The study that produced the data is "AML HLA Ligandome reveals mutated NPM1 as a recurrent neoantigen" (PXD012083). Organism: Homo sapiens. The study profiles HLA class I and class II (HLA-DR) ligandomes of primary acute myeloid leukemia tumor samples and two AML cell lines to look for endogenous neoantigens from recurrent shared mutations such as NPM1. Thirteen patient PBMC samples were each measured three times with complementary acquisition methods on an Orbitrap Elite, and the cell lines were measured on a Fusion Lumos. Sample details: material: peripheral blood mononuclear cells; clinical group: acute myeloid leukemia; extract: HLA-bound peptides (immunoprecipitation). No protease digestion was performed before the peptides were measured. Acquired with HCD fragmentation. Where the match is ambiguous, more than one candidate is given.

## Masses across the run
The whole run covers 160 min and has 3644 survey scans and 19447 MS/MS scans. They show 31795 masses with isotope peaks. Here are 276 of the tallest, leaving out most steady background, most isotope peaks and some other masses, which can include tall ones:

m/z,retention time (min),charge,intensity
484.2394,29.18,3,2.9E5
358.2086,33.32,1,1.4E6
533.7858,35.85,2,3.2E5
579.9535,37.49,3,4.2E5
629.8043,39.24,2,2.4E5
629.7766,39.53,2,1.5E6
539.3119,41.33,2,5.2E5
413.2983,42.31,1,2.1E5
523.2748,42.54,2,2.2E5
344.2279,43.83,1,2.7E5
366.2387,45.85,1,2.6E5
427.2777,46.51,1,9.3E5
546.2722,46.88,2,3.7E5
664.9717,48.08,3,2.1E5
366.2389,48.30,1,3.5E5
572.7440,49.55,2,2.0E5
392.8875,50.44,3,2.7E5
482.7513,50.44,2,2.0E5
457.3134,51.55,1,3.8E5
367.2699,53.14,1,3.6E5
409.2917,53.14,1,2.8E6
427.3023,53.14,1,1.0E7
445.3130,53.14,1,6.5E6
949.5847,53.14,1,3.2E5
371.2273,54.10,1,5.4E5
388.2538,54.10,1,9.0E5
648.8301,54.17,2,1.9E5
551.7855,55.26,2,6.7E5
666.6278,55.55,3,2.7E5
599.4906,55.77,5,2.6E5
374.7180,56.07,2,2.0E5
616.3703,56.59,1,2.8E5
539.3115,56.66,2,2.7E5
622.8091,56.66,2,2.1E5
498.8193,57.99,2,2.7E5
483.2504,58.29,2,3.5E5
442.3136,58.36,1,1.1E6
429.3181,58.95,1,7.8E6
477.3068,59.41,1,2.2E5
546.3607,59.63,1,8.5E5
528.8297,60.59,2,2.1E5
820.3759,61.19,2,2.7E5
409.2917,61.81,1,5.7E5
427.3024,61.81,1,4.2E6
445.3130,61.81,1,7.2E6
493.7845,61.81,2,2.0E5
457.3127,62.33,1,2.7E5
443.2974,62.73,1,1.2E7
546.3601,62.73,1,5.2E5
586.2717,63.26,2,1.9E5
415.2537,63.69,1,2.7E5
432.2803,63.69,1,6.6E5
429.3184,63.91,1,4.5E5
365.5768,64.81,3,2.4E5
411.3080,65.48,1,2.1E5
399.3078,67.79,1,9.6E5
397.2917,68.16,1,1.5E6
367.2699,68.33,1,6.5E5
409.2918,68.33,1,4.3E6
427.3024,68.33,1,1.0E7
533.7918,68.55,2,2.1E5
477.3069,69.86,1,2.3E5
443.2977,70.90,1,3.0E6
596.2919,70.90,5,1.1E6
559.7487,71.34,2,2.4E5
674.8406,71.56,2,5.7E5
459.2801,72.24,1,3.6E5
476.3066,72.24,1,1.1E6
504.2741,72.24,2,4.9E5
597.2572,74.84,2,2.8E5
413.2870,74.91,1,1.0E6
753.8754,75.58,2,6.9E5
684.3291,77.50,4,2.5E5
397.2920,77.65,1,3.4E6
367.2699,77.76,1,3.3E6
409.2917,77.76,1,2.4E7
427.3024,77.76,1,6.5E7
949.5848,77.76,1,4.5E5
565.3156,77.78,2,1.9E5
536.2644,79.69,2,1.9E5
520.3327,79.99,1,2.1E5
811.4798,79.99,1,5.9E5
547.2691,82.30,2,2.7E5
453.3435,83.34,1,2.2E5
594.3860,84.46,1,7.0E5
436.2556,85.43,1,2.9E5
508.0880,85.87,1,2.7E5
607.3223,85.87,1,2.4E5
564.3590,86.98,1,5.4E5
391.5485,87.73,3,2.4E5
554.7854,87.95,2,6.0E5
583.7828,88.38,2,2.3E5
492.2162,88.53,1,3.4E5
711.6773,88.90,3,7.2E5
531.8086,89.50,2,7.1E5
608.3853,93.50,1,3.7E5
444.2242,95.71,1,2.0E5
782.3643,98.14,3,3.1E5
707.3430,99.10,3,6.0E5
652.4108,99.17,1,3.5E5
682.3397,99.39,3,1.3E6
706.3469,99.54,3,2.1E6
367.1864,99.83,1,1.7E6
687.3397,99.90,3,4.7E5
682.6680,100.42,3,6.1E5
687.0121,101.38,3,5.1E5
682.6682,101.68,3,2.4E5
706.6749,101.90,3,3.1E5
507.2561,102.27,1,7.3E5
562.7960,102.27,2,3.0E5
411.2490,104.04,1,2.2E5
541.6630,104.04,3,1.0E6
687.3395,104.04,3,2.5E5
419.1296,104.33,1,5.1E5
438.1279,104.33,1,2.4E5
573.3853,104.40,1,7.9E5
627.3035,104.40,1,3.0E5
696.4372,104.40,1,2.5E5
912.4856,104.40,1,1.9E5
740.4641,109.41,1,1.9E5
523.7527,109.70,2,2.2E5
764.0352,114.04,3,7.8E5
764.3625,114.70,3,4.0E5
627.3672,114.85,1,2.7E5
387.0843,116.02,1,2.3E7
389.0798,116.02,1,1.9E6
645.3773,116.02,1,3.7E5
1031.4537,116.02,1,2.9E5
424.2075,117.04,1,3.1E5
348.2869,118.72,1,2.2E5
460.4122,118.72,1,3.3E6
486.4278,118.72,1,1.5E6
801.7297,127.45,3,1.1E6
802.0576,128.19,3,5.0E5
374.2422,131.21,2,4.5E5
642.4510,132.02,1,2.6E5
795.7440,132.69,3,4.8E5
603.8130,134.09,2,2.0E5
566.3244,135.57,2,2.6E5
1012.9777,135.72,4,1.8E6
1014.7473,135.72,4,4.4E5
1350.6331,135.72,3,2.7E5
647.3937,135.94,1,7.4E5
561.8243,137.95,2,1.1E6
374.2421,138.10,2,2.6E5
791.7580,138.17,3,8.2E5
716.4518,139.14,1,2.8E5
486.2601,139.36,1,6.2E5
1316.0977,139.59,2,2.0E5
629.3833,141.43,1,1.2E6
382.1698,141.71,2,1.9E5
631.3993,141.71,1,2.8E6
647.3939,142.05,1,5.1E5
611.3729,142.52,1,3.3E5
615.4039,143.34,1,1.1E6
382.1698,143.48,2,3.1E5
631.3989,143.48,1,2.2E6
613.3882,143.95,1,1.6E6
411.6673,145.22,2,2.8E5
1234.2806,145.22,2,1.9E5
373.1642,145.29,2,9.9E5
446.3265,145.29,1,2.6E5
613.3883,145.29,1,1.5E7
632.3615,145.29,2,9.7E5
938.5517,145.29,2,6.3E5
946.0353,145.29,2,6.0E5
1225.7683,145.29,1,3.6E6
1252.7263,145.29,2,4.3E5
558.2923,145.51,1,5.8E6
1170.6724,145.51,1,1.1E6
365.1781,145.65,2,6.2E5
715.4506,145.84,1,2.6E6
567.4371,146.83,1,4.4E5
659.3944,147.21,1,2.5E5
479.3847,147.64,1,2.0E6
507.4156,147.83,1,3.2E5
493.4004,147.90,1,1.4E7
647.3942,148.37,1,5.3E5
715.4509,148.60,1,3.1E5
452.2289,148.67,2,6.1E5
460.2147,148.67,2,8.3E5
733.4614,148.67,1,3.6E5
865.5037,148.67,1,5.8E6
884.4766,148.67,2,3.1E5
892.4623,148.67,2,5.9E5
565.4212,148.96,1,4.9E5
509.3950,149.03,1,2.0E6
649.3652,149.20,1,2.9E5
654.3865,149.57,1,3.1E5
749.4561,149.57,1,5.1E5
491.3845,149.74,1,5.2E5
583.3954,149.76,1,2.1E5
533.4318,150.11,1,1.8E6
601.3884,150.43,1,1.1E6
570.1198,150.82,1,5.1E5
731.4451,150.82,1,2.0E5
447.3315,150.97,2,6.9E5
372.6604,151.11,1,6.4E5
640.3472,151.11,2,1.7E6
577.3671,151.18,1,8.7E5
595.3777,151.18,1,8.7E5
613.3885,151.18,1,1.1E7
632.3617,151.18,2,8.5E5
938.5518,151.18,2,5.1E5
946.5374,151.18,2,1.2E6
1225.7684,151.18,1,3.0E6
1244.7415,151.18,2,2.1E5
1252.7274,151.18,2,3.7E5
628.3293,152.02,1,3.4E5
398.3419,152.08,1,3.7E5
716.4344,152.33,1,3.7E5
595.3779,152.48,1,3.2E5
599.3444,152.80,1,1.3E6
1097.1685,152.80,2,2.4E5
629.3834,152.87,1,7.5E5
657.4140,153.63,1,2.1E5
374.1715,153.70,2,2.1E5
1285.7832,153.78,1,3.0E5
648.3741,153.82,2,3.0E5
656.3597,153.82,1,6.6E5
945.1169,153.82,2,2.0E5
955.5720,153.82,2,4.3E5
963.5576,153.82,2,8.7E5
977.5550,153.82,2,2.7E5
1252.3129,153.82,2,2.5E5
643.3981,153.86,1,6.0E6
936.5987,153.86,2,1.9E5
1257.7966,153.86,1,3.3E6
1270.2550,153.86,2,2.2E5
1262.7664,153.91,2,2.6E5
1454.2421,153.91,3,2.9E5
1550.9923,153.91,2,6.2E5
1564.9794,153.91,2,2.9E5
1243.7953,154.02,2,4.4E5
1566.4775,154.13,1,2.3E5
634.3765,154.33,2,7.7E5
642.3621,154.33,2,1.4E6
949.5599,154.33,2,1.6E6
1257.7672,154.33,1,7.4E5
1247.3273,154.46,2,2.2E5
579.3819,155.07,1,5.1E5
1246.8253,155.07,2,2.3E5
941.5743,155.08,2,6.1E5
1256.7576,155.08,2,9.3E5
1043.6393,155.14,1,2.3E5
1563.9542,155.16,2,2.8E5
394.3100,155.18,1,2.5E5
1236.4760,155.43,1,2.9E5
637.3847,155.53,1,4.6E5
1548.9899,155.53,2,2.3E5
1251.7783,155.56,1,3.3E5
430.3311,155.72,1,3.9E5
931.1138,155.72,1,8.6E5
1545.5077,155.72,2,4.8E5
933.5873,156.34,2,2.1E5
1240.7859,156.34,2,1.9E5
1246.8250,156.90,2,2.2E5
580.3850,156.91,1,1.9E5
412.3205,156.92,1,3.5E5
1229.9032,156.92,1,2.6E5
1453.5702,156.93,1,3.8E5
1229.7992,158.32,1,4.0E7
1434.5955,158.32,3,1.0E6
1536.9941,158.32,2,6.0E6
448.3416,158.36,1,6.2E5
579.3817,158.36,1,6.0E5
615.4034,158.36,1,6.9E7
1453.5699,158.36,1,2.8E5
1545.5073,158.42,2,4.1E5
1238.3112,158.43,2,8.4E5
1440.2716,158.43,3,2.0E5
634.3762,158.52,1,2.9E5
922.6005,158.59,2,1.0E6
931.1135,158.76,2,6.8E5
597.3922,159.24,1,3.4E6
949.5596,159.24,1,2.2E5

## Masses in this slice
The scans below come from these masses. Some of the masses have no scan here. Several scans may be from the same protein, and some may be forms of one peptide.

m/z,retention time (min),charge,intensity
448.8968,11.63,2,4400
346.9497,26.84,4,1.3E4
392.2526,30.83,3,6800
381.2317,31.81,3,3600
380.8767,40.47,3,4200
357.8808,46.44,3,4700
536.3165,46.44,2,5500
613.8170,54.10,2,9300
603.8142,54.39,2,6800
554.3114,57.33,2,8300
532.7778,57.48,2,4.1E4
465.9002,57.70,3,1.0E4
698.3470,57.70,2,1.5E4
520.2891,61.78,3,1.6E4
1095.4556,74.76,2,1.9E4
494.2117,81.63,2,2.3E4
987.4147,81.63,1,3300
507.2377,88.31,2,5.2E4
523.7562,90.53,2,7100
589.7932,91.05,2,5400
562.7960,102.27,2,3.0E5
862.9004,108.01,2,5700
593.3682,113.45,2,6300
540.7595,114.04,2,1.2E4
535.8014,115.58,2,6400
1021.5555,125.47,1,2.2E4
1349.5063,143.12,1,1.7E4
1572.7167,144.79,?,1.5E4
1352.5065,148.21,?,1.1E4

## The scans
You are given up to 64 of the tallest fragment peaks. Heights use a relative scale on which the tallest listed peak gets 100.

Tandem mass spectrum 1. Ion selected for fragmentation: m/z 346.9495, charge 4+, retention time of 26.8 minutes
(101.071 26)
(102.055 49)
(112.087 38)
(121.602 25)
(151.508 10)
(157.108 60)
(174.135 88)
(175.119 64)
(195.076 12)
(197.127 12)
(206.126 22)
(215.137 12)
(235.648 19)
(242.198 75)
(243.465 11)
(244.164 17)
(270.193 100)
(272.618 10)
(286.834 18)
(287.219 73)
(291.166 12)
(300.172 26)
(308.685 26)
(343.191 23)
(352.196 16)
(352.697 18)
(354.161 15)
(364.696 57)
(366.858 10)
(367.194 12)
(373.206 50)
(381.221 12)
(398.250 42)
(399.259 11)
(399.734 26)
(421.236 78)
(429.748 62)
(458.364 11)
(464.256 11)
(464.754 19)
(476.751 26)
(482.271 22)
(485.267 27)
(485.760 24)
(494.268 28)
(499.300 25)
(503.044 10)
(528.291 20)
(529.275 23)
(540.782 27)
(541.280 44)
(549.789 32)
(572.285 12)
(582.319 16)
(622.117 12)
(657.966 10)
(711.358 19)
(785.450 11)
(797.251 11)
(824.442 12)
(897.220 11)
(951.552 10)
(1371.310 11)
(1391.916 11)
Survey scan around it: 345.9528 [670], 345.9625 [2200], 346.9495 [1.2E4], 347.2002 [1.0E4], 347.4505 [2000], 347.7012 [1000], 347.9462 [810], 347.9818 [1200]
Assigned peaks: 175.119 = y1 +R | 244.164 = y3++ +RR | 308.685 = y4++ +E | 206.126 = y4+++ | 373.206 = y5++ +E | 429.748 = y6++ +L | 286.834 = y6+++ | 494.268 = y7++ +E | 270.193 = b2 +RI | 398.250 = b3 +Q | 352.196 = b8+++ | 157.108 = y1-H2O | 235.648 = y3-NH3++ | 300.172 = y4-NH3++ | 364.696 = y5-NH3++ | 421.236 = y6-NH3++ | 485.267 = y7-H2O++ | 485.760 = y7-NH3++ | 549.789 = y8-NH3++ | 381.221 = b3-NH3 | 242.198 = a2 | 101.071 = imm(Q) | 102.055 = imm(E) | 112.087 = imm(R-NH3)
Proposed peptide: RIQELEERRR (99%)
Protein: EP300-interacting inhibitor of differentiation 2 (EID2, Q8N6I1)

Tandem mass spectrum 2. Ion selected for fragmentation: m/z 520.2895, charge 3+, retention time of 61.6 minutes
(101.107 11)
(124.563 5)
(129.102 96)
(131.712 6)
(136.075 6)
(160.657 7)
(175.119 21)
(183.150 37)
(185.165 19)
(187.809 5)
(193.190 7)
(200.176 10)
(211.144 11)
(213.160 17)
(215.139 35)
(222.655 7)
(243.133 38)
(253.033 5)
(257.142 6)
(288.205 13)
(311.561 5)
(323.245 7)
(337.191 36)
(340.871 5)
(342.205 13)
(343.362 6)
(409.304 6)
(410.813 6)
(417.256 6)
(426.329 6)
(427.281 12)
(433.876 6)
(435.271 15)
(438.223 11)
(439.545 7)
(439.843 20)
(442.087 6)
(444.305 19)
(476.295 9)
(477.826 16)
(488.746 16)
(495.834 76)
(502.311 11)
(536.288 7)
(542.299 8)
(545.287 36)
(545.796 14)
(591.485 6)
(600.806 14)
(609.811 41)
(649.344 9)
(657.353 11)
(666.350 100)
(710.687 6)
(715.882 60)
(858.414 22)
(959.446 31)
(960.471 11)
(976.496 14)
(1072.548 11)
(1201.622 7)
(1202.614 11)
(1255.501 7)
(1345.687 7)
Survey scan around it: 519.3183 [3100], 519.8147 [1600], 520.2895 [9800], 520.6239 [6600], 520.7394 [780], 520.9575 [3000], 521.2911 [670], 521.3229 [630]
Assigned peaks: 175.119 = y1 +R | 288.205 = y2 +L | 444.305 = y3 +R | 222.655 = y3++ | 337.191 = y5++ +ND | 438.223 = y7++ +SD | 976.496 = y8 +T | 488.746 = y8++ | 545.287 = y9++ +L | 609.811 = y10++ +E | 666.350 = y11++ +L | 715.882 = y12++ +V | 427.281 = y3-NH3 | 542.299 = y4-NH3 | 858.414 = y7-NH3 | 959.446 = y8-NH3 | 1072.548 = y9-NH3 | 536.288 = y9-H2O++ | 600.806 = y10-H2O++ | 657.353 = y11-H2O++ | 211.144 = b2-NH3 | 323.245 = b3-H2O | 101.107 = a1 | 200.176 = a2 | 185.165 = internal VL-CO | 213.160 = internal VL | 215.139 = internal LT | 243.133 = internal LE | 342.205 = internal VLE
Proposed peptide: KVLELTSDNDRLR (99%)
Protein: CCAAT/enhancer-binding protein alpha (CEBPA, P49715)

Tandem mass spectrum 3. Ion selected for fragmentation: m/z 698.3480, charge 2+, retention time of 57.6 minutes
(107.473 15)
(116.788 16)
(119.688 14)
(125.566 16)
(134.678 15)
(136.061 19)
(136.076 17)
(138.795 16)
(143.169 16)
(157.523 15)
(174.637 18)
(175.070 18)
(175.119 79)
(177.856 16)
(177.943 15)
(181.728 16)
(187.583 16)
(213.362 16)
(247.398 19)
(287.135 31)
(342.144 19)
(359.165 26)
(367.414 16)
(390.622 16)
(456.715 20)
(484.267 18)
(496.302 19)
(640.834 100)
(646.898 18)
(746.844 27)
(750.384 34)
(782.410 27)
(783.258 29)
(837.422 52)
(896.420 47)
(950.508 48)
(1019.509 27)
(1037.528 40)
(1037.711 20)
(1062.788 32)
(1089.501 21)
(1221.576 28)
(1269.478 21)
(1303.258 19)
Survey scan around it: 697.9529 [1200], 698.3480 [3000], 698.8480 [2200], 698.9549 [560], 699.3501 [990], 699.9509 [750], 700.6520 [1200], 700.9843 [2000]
Assigned peaks: 175.119 = y1 +R | 750.384 = y6 | 837.422 = y7 +S | 950.508 = y8 +L | 1037.528 = y9 +S | 640.834 = y11++ +SR | 359.165 = b3 +DSR | 896.420 = b8 | 1221.576 = b11 +PVE | 287.135 = y2-NH3 | 1019.509 = y9-H2O | 342.144 = b3-NH3 | 175.070 = a2 | 136.076 = imm(Y)
Proposed peptide: DSRSLSYSPVER (99%)
Protein: Serine/arginine repetitive matrix protein 2 (SRRM2, Q9UQ35)

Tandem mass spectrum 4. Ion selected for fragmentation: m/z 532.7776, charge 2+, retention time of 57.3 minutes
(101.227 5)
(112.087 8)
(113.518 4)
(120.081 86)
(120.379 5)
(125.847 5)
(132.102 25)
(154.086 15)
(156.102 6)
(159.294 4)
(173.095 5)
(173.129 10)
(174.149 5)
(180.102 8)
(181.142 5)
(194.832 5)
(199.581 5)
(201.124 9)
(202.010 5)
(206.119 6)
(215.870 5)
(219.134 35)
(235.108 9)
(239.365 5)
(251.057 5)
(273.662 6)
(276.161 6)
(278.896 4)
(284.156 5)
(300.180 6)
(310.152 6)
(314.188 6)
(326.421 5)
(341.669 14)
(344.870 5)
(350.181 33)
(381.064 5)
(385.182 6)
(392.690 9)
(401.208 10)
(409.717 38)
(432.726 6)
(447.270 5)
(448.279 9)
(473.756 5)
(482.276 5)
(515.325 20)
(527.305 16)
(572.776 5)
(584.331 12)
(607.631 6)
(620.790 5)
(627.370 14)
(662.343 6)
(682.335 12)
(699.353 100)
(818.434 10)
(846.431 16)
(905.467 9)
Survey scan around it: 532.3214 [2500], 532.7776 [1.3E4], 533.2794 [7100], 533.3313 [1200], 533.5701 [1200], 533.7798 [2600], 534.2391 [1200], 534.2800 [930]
Assigned peaks: 132.102 = y1 +L | 219.134 = y2 +S | 527.305 = b4 | 584.331 = b5 +G | 699.353 = b6 +D | 350.181 = b6++ | 846.431 = b7 +F | 201.124 = y2-H2O | 284.156 = b5-NH3++ | 682.335 = b6-NH3 | 341.669 = b6-NH3++ | 235.108 = internal FS | 112.087 = imm(R-NH3) | 120.081 = imm(F)
Proposed peptide: RKNQGDFSL (90%)
Protein: Tyrosine-protein phosphatase non-receptor type 6 (PTPN6, P29350)

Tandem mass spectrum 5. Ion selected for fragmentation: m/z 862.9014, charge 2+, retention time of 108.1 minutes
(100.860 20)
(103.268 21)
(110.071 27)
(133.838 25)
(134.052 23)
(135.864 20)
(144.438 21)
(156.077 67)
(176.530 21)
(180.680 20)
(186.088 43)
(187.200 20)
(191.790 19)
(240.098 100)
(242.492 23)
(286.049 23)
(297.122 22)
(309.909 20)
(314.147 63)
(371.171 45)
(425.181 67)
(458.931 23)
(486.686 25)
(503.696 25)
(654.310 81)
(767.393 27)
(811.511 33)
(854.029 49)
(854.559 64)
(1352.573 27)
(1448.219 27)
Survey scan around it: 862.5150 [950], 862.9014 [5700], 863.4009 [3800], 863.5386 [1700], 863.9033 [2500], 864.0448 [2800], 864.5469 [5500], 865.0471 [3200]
Assigned peaks: 156.077 = y1 +H | 371.171 = y3 +SQ | 654.310 = y5 +PW | 240.098 = b2 +(pyro)-QQ | 297.122 = b3 +G | 425.181 = b4 +Q | 314.147 = internal QGQ | 110.071 = imm(H)
Proposed peptide: (pyro)-QQGQFWGQKPWSQH (90%)
Protein: Heterogeneous nuclear ribonucleoprotein U (HNRNPU, Q00839)

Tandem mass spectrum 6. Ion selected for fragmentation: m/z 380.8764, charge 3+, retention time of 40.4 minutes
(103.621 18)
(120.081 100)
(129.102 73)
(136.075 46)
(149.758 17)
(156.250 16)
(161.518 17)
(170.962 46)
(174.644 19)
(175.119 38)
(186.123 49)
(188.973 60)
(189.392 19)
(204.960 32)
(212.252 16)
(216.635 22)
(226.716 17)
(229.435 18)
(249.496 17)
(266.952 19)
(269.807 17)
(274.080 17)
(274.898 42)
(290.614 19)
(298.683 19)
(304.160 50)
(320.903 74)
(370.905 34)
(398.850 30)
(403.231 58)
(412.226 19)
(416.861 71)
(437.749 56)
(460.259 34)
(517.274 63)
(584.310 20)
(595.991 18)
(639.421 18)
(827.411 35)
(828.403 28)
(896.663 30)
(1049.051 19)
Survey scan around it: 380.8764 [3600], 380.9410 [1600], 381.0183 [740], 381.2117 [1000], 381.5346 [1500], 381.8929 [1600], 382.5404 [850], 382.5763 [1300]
Assigned peaks: 175.119 = y1 +R | 304.160 = y2 +E | 403.231 = y3 +V | 517.274 = y4 +N | 827.411 = y6 +YF | 186.123 = b2 +KG | 460.259 = b4-NH3 | 120.081 = imm(F) | 136.075 = imm(Y)
Proposed peptide: KGKYFNVER (99%)
Protein: Anaphase-promoting complex subunit 4 (ANAPC4, Q9UJX5)

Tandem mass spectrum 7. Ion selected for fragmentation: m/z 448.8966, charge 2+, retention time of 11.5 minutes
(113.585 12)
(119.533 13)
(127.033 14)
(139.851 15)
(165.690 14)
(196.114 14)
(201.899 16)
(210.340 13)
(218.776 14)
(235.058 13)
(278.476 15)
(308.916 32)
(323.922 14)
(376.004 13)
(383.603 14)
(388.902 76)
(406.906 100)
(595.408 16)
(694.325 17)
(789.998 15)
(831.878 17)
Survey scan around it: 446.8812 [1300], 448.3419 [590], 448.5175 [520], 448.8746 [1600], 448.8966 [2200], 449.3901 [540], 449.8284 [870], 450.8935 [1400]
Assigned peaks: none
Proposed peptide: unknown

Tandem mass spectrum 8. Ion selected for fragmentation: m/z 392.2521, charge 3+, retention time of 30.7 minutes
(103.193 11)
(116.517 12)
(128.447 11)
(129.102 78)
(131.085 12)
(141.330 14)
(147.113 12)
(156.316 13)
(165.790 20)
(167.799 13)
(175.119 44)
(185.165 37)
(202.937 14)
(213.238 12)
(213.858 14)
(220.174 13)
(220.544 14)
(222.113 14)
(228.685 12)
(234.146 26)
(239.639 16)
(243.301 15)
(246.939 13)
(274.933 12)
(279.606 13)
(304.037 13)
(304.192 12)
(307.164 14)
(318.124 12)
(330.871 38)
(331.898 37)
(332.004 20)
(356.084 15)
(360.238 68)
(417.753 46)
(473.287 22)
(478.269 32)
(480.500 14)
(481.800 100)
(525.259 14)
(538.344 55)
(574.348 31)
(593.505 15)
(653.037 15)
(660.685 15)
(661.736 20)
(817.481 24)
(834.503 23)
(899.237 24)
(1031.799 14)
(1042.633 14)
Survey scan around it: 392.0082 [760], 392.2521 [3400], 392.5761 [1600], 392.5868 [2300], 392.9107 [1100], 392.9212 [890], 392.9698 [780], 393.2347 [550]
Assigned peaks: 175.119 = y1 +R | 360.238 = y5++ | 834.503 = y6 +D | 417.753 = y6++ | 481.800 = y7++ +K | 538.344 = y8++ +I | 574.348 = y4-NH3 | 817.481 = y6-NH3 | 473.287 = y7-NH3++ | 185.165 = a2
Proposed peptide: VIKDKFIRR (99%)
Protein: F-box DNA helicase 1 (FBH1, Q8NFZ0)

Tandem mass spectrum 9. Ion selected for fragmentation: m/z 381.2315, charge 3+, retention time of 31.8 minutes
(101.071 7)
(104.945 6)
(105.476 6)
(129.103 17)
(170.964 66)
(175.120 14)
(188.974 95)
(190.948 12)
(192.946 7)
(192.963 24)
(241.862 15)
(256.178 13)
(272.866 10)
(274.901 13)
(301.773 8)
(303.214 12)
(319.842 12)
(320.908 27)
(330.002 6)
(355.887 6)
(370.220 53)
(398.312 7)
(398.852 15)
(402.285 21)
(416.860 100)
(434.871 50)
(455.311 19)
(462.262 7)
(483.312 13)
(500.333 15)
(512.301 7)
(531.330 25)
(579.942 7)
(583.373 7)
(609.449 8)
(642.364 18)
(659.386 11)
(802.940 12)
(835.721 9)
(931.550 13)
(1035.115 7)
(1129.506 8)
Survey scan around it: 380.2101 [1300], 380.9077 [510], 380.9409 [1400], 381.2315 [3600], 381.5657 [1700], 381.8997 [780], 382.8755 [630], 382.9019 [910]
Assigned peaks: 175.120 = y1 +R | 303.214 = y2 +K | 402.285 = y3 +V | 531.330 = y4 +E | 659.386 = y5 +Q | 256.178 = b2 +RV | 370.220 = b3 +N | 483.312 = b4 +L | 642.364 = y5-NH3 | 455.311 = a4 | 101.071 = imm(Q)
Proposed peptide: RVNLQEVKR (99%)
Protein: WD repeat-containing protein 11 (WDR11, Q9BZH6)

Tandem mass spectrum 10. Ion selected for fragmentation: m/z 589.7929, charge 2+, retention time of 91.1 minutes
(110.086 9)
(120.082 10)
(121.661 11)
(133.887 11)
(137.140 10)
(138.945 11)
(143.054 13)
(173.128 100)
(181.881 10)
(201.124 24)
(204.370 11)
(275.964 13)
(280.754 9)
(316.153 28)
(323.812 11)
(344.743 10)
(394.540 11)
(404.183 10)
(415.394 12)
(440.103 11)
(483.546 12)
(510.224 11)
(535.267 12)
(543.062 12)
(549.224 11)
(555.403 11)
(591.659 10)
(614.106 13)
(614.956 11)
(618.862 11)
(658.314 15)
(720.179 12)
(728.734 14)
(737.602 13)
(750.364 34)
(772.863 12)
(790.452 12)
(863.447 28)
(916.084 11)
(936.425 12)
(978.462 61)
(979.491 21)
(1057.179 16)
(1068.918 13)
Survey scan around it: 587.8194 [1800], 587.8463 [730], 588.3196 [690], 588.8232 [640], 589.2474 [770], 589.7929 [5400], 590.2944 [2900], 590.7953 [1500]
Assigned peaks: 535.267 = y4 | 750.364 = y6 +SQ | 863.447 = y7 +I | 978.462 = y8 +D | 201.124 = b2 +SI | 316.153 = b3 +D | 173.128 = a2
Proposed peptide: SIDISQSRSW (90%)
Protein: Proline-rich protein 11 (PRR11, Q96HE9)

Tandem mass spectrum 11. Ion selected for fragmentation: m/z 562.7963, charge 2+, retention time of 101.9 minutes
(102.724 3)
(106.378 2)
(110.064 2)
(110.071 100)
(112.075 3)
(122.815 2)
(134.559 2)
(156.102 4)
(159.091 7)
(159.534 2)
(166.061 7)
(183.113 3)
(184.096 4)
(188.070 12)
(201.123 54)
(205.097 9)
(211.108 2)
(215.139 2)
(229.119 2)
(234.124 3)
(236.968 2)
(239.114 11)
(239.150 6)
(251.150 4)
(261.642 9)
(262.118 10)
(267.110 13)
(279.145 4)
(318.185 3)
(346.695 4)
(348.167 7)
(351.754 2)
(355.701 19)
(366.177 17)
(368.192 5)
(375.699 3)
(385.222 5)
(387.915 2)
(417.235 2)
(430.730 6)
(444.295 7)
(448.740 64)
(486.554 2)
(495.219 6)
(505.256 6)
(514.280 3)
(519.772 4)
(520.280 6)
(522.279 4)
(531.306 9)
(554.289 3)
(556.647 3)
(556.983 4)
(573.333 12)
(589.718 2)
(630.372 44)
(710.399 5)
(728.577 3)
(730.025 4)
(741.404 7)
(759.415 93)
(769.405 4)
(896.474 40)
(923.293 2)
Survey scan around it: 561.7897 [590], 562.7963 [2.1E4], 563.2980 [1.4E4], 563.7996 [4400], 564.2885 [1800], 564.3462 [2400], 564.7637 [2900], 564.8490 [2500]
Assigned peaks: 205.097 = y1 +W | 262.118 = y2 +G | 531.306 = y4 +RI | 630.372 = y5 +V | 759.415 = y6 +E | 896.474 = y7 +H | 448.740 = y7++ | 229.119 = b2 +DI | 366.177 = b3 +H | 495.219 = b4 +E | 375.699 = b6++ +VR | 514.280 = y4-NH3 | 741.404 = y6-H2O | 211.108 = b2-H2O | 348.167 = b3-H2O | 201.123 = a2 | 239.114 = internal HE-CO | 251.150 = internal IH | 267.110 = internal HE | 385.222 = internal EVR | 522.279 = internal HEVR | 110.071 = imm(H) | 159.091 = imm(W)
Proposed peptide: DIHEVRIGW (99%)
Protein: Heterogeneous nuclear ribonucleoprotein U (HNRNPU, Q00839)

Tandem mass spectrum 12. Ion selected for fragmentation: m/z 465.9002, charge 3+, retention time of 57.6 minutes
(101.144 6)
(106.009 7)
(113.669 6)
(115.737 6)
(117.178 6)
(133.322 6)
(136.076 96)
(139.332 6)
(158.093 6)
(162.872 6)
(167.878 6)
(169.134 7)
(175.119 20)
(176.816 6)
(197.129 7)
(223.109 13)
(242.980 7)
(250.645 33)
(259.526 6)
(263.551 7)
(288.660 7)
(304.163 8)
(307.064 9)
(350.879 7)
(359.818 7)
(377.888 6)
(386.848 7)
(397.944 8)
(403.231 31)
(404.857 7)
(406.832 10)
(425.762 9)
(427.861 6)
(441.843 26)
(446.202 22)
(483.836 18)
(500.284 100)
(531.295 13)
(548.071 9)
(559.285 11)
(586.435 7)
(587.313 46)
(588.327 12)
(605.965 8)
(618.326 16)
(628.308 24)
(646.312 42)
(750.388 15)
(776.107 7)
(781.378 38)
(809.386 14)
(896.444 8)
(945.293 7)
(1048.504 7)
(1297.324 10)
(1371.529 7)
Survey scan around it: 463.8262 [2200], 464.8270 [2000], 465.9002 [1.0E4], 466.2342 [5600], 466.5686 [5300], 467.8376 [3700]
Assigned peaks: 175.119 = y1 +R | 304.163 = y2 +E | 403.231 = y3 +V | 500.284 = y4 +P | 250.645 = y4++ | 587.313 = y5 +S | 750.388 = y6 +Y | 446.202 = b4 | 559.285 = b5 +L | 646.312 = b6 +S | 809.386 = b7 +Y | 158.093 = y1-NH3 | 628.308 = b6-H2O | 618.326 = a6 | 169.134 = internal PV-CO | 197.129 = internal PV | 136.076 = imm(Y)
Proposed peptide: DSRSLSYSPVER (99%)
Protein: Serine/arginine repetitive matrix protein 2 (SRRM2, Q9UQ35)

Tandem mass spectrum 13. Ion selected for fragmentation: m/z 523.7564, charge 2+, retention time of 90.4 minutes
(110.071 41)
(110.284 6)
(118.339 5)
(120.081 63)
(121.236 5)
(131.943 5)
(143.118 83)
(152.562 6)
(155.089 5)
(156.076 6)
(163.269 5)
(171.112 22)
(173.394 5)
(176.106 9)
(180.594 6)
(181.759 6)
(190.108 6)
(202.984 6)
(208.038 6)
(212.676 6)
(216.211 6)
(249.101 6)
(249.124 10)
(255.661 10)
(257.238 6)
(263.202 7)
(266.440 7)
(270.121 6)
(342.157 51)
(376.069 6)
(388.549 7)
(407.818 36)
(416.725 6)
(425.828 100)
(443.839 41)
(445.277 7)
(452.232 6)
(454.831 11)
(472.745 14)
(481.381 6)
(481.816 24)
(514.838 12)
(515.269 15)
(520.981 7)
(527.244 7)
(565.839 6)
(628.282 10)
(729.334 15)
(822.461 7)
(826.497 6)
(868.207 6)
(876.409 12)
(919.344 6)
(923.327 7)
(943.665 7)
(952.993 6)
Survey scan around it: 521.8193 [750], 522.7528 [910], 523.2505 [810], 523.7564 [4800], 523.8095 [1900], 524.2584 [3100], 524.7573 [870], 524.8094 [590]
Assigned peaks: 342.157 = y2 +HW | 527.244 = y4 +GQ | 628.282 = y5 +T | 729.334 = y6 +T | 876.409 = y7 +F | 171.112 = b2 +AV | 143.118 = a2 | 110.071 = imm(H) | 120.081 = imm(F)
Proposed peptide: AVFTTGQHW (99%)
Protein: Aquaporin-3 (AQP3, Q92482)

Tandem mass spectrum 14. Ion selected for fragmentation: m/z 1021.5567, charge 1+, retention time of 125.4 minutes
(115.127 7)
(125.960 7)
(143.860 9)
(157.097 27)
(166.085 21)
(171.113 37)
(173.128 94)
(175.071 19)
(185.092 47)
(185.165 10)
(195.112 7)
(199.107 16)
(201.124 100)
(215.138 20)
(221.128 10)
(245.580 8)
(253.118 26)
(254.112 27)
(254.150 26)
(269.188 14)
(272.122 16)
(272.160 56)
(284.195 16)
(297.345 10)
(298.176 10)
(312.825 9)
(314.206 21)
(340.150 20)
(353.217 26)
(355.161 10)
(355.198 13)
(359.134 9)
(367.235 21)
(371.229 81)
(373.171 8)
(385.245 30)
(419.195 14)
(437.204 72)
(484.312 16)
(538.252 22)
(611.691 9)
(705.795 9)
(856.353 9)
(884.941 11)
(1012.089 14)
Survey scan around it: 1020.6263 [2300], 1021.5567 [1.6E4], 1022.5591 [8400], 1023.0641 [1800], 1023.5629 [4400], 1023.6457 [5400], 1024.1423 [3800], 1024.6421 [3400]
Assigned peaks: 166.085 = y1 +F | 253.118 = y2 +S | 340.150 = y3 +S | 437.204 = y4 +P | 538.252 = y5 +T | 201.124 = b2 +TV | 314.206 = b3 +I | 371.229 = b4 +G | 484.312 = b5 +I | 419.195 = y4-H2O | 173.128 = a2 | 157.097 = internal PS-CO | 171.113 = internal IG | 175.071 = internal SS | 185.092 = internal PS | 199.107 = internal TP | 215.138 = internal IT | 254.112 = internal PSS-H2O | 254.150 = internal GIT-H2O | 272.122 = internal PSS | 272.160 = internal GIT | 284.195 = internal IGI | 373.171 = internal TPSS | 385.245 = internal IGIT
Proposed peptide: TVIGITPSSF (99%)
Protein: RNA polymerase I-specific transcription initiation factor RRN3 (RRN3, Q9NYV6)

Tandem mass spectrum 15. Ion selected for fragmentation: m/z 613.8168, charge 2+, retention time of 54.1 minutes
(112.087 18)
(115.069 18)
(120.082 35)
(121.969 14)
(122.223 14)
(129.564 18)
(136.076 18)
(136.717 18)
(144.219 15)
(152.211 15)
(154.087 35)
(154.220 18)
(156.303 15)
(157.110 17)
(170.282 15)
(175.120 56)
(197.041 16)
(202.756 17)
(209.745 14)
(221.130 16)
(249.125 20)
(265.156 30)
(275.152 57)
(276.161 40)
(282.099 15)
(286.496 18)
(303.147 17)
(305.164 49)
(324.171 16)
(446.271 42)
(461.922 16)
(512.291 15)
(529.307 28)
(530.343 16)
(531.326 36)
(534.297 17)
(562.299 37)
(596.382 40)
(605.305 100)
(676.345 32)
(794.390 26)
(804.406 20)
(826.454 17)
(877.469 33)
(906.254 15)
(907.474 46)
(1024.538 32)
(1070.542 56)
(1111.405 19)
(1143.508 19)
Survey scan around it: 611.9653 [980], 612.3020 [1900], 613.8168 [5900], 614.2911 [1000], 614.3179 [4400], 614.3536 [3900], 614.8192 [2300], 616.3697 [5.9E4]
Assigned peaks: 175.120 = y1 +R | 794.390 = y6 | 907.474 = y7 +L | 1070.542 = y8 +Y | 562.299 = b4 | 676.345 = b5 +N | 804.406 = b6 +Q | 157.110 = y1-H2O | 305.164 = y2-NH3 | 324.171 = y5-H2O++ | 303.147 = b2-NH3 | 605.305 = precursor-NH3++ | 112.087 = imm(R-NH3) | 120.082 = imm(F) | 136.076 = imm(Y)
Proposed peptide: RYLENQTFR (99%)
Protein: Kinesin-like protein KIF2A (KIF2A, O00139)

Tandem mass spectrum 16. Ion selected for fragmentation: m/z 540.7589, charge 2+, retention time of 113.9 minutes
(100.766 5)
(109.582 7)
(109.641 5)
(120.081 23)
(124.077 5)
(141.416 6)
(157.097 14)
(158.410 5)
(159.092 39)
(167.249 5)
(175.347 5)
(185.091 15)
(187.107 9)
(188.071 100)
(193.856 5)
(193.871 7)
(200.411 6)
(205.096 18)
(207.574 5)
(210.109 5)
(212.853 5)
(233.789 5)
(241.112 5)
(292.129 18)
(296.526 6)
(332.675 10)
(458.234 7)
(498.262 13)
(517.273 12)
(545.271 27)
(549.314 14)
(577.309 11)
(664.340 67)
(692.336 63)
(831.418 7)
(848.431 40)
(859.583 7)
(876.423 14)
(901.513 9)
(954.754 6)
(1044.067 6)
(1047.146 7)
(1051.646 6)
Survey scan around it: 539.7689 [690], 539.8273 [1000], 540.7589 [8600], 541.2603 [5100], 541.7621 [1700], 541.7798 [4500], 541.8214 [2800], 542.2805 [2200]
Assigned peaks: 205.096 = y1 +W | 292.129 = y2 +S | 458.234 = b4 | 545.271 = b5 +S | 692.336 = b6 +F | 876.423 = b8 +PS | 187.107 = a2 | 517.273 = a5 | 664.340 = a6 | 848.431 = a8 | 120.081 = imm(F) | 159.092 = imm(W)
Proposed peptide: DVRSSFPSW (99%)
Protein: CST complex subunit CTC1 (CTC1, Q2NKJ3)

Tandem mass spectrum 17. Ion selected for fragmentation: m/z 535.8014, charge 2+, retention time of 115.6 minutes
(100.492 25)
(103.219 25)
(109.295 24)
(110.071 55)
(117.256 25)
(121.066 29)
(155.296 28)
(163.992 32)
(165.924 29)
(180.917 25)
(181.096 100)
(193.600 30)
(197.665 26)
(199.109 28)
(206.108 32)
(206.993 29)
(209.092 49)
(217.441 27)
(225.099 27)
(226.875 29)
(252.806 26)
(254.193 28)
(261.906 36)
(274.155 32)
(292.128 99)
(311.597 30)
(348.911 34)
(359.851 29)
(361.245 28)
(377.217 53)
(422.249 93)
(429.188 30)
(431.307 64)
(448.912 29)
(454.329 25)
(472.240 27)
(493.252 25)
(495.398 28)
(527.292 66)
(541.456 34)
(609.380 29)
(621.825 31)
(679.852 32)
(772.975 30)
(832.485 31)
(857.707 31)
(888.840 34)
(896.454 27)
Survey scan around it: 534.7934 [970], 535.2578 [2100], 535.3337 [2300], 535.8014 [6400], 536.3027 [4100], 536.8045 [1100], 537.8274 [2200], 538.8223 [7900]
Assigned peaks: none
Proposed peptide: not identified

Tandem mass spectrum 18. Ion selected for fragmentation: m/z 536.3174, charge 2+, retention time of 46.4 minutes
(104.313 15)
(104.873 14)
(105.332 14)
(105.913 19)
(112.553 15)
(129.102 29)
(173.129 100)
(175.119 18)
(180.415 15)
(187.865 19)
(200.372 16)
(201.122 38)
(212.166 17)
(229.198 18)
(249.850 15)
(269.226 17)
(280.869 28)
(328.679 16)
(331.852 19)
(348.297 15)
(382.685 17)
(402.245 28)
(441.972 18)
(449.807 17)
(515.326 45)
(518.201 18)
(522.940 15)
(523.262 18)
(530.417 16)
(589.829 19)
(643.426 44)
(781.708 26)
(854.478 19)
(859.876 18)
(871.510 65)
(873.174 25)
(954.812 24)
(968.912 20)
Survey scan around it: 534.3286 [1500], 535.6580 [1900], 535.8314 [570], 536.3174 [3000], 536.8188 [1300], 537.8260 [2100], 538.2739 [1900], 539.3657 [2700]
Assigned peaks: 175.119 = y1 +R | 402.245 = y3 +LN | 515.326 = y4 +I | 643.426 = y5 +K | 871.510 = y7 +NN | 201.122 = b2 +SL | 854.478 = y7-NH3 | 173.129 = a2
Proposed peptide: SLNNKILNR (99%)
Protein: RecQ-mediated genome instability protein 1 (RMI1, Q9H9A7)

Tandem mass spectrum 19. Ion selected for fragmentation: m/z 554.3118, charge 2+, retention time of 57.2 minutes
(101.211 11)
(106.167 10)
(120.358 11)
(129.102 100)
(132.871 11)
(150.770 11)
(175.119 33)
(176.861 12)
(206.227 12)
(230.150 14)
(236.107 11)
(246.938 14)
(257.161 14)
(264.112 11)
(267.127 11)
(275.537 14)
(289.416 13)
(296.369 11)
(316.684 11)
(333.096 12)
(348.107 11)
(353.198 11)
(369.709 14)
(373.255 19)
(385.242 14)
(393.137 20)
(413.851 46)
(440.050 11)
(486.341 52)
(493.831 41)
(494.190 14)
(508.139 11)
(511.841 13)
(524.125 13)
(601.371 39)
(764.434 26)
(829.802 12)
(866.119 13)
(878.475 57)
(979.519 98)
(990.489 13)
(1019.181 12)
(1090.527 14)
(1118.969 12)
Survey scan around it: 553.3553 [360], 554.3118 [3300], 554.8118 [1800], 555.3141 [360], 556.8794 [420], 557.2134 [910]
Assigned peaks: 175.119 = y1 +R | 373.255 = y3 +VV | 486.341 = y4 +I | 601.371 = y5 +D | 764.434 = y6 +Y | 878.475 = y7 +N | 979.519 = y8 +T | 230.150 = b2 +KT | 257.161 = y2-NH3 | 393.137 = internal NYD | 494.190 = internal TNYD
Proposed peptide: KTNYDIVVR (99%)
Protein: Pumilio homolog 3 (PUM3, Q15397)

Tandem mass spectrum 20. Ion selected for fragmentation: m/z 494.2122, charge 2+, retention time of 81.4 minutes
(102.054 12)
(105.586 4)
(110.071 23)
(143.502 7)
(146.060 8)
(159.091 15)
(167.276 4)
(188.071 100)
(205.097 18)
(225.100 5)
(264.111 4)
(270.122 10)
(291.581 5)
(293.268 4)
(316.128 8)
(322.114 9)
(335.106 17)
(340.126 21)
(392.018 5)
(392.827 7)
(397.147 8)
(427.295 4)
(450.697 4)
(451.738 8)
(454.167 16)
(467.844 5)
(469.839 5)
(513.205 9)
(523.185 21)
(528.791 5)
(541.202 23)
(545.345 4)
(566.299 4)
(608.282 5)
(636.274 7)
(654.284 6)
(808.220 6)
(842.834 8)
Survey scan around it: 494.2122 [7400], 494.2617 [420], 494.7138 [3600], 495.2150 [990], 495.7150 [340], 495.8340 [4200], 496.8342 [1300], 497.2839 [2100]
Assigned peaks: 205.097 = y1 +W | 340.126 = b3 +DSH | 397.147 = b4 +G | 454.167 = b5 +G | 541.202 = b6 +S | 654.284 = b7 +L | 316.128 = y2-H2O | 322.114 = b3-H2O | 523.185 = b6-H2O | 636.274 = b7-H2O | 513.205 = a6 | 225.100 = internal SH | 102.054 = imm(E) | 110.071 = imm(H) | 159.091 = imm(W)
Proposed peptide: DSHGGSLEW (99%)
Protein: GTP-binding protein 1 (GTPBP1, O00178)

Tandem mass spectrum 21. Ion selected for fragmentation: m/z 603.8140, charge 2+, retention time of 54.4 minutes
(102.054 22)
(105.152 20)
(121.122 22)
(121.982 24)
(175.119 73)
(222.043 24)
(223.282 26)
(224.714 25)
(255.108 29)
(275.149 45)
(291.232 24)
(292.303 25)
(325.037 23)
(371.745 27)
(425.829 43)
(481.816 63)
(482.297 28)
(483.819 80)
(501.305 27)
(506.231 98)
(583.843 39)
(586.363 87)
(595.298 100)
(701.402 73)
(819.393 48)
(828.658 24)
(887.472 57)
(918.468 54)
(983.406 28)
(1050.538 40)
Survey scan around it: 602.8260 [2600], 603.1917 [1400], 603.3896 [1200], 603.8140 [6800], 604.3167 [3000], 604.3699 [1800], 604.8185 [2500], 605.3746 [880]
Assigned peaks: 175.119 = y1 +R | 701.402 = y6 | 887.472 = y8 +AD | 1050.538 = y9 +Y | 506.231 = b4 | 819.393 = b7 +LEA | 918.468 = b8 +V | 595.298 = precursor-NH3++ | 102.054 = imm(E)
Proposed peptide: RYADLEAVNR (99%)
Protein: Rho-related BTB domain-containing protein 1 (RHOBTB1, O94844) (or a close relative)

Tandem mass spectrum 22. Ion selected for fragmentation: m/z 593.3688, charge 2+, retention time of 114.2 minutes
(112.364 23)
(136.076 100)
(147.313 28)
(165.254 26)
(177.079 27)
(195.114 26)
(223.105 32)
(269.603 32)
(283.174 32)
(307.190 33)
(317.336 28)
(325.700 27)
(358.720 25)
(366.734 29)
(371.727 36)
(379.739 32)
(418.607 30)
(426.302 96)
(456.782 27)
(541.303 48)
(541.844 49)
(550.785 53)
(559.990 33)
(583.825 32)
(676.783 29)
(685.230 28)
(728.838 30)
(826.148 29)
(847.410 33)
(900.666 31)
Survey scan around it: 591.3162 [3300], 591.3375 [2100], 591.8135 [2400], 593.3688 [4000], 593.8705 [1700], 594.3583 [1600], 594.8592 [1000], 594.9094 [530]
Assigned peaks: none
Proposed peptide: not identified

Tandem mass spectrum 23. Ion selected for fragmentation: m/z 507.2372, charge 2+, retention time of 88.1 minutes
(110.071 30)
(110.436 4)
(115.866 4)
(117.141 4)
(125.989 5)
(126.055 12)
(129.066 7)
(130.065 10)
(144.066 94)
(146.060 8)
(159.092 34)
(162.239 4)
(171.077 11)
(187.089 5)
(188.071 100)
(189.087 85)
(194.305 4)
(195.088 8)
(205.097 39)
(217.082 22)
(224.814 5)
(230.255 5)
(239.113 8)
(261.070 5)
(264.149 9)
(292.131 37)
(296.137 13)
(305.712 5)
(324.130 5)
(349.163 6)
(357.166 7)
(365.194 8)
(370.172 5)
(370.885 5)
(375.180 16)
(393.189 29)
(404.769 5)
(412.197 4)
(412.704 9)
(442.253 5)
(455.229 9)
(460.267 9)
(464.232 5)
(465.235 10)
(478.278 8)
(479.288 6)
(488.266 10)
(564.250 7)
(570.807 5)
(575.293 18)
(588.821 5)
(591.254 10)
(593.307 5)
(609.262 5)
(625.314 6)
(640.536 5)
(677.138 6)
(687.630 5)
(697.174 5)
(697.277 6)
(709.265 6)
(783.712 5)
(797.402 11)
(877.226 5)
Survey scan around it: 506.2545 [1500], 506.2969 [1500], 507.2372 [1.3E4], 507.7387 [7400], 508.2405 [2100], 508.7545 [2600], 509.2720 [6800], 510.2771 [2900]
Assigned peaks: 205.097 = y1 +W | 292.131 = y2 +S | 797.402 = y7 | 217.082 = b2 +DT | 609.262 = b6 | 187.089 = y1-H2O | 625.314 = y5-H2O | 591.254 = b6-H2O | 189.087 = a2 | 296.137 = internal GHT | 393.189 = internal TPGH | 593.307 = internal PGHTLS | 110.071 = imm(H) | 159.092 = imm(W)
Proposed peptide: DTPGHTLSW (75%)
Protein: Beta-hexosaminidase subunit alpha (HEXA, P06865) (or a close relative), if the peptide is right

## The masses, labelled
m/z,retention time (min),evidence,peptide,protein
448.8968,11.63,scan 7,not assigned,-
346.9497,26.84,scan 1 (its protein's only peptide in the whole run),RIQELEERRR,EID2 (rests on one peptide)
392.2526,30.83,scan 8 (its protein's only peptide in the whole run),VIKDKFIRR,FBH1 (rests on one peptide)
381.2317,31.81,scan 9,RVNLQEVKR,WDR11
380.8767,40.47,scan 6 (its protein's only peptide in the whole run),KGKYFNVER,ANAPC4 (rests on one peptide)
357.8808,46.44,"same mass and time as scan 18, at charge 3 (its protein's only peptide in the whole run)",SLNNKILNR,RMI1 (rests on one peptide)
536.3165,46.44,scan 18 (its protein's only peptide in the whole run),SLNNKILNR,RMI1 (rests on one peptide)
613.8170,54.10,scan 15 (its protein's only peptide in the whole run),RYLENQTFR,KIF2A (rests on one peptide)
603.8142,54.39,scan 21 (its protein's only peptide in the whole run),RYADLEAVNR,RHOBTB1 (or a close relative) (rests on one peptide)
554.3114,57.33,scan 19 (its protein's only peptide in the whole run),KTNYDIVVR,PUM3 (rests on one peptide)
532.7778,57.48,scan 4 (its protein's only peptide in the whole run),RKNQGDFSL,PTPN6 (rests on one peptide)
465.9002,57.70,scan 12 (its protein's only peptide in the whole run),DSRSLSYSPVER,SRRM2 (rests on one peptide)
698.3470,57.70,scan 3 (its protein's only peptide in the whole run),DSRSLSYSPVER,SRRM2 (rests on one peptide)
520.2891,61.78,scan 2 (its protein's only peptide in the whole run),KVLELTSDNDRLR,CEBPA (rests on one peptide)
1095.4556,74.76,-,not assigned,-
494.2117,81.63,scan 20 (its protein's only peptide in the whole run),DSHGGSLEW,GTPBP1 (rests on one peptide)
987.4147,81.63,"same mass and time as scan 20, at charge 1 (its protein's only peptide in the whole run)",DSHGGSLEW,GTPBP1 (rests on one peptide)
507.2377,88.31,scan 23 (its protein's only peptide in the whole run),DTPGHTLSW (uncertain),"HEXA (or a close relative), if the peptide is right (rests on one peptide)"
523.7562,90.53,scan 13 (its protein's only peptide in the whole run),AVFTTGQHW,AQP3 (rests on one peptide)
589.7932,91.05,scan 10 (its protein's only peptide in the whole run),SIDISQSRSW,PRR11 (rests on one peptide)
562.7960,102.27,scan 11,DIHEVRIGW,HNRNPU
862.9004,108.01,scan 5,(pyro)-QQGQFWGQKPWSQH,HNRNPU
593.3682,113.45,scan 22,not assigned,-
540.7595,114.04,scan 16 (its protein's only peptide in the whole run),DVRSSFPSW,CTC1 (rests on one peptide)
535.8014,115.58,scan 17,not assigned,-
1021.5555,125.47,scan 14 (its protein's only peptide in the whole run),TVIGITPSSF,RRN3 (rests on one peptide)
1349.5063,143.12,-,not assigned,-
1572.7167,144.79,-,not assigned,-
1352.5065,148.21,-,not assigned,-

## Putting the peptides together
- Scans 5 and 11: 2 peptides of Heterogeneous nuclear ribonucleoprotein U (HNRNPU, Q00839). These scans cover residues 355-363 and 806-819 of its 825 residues.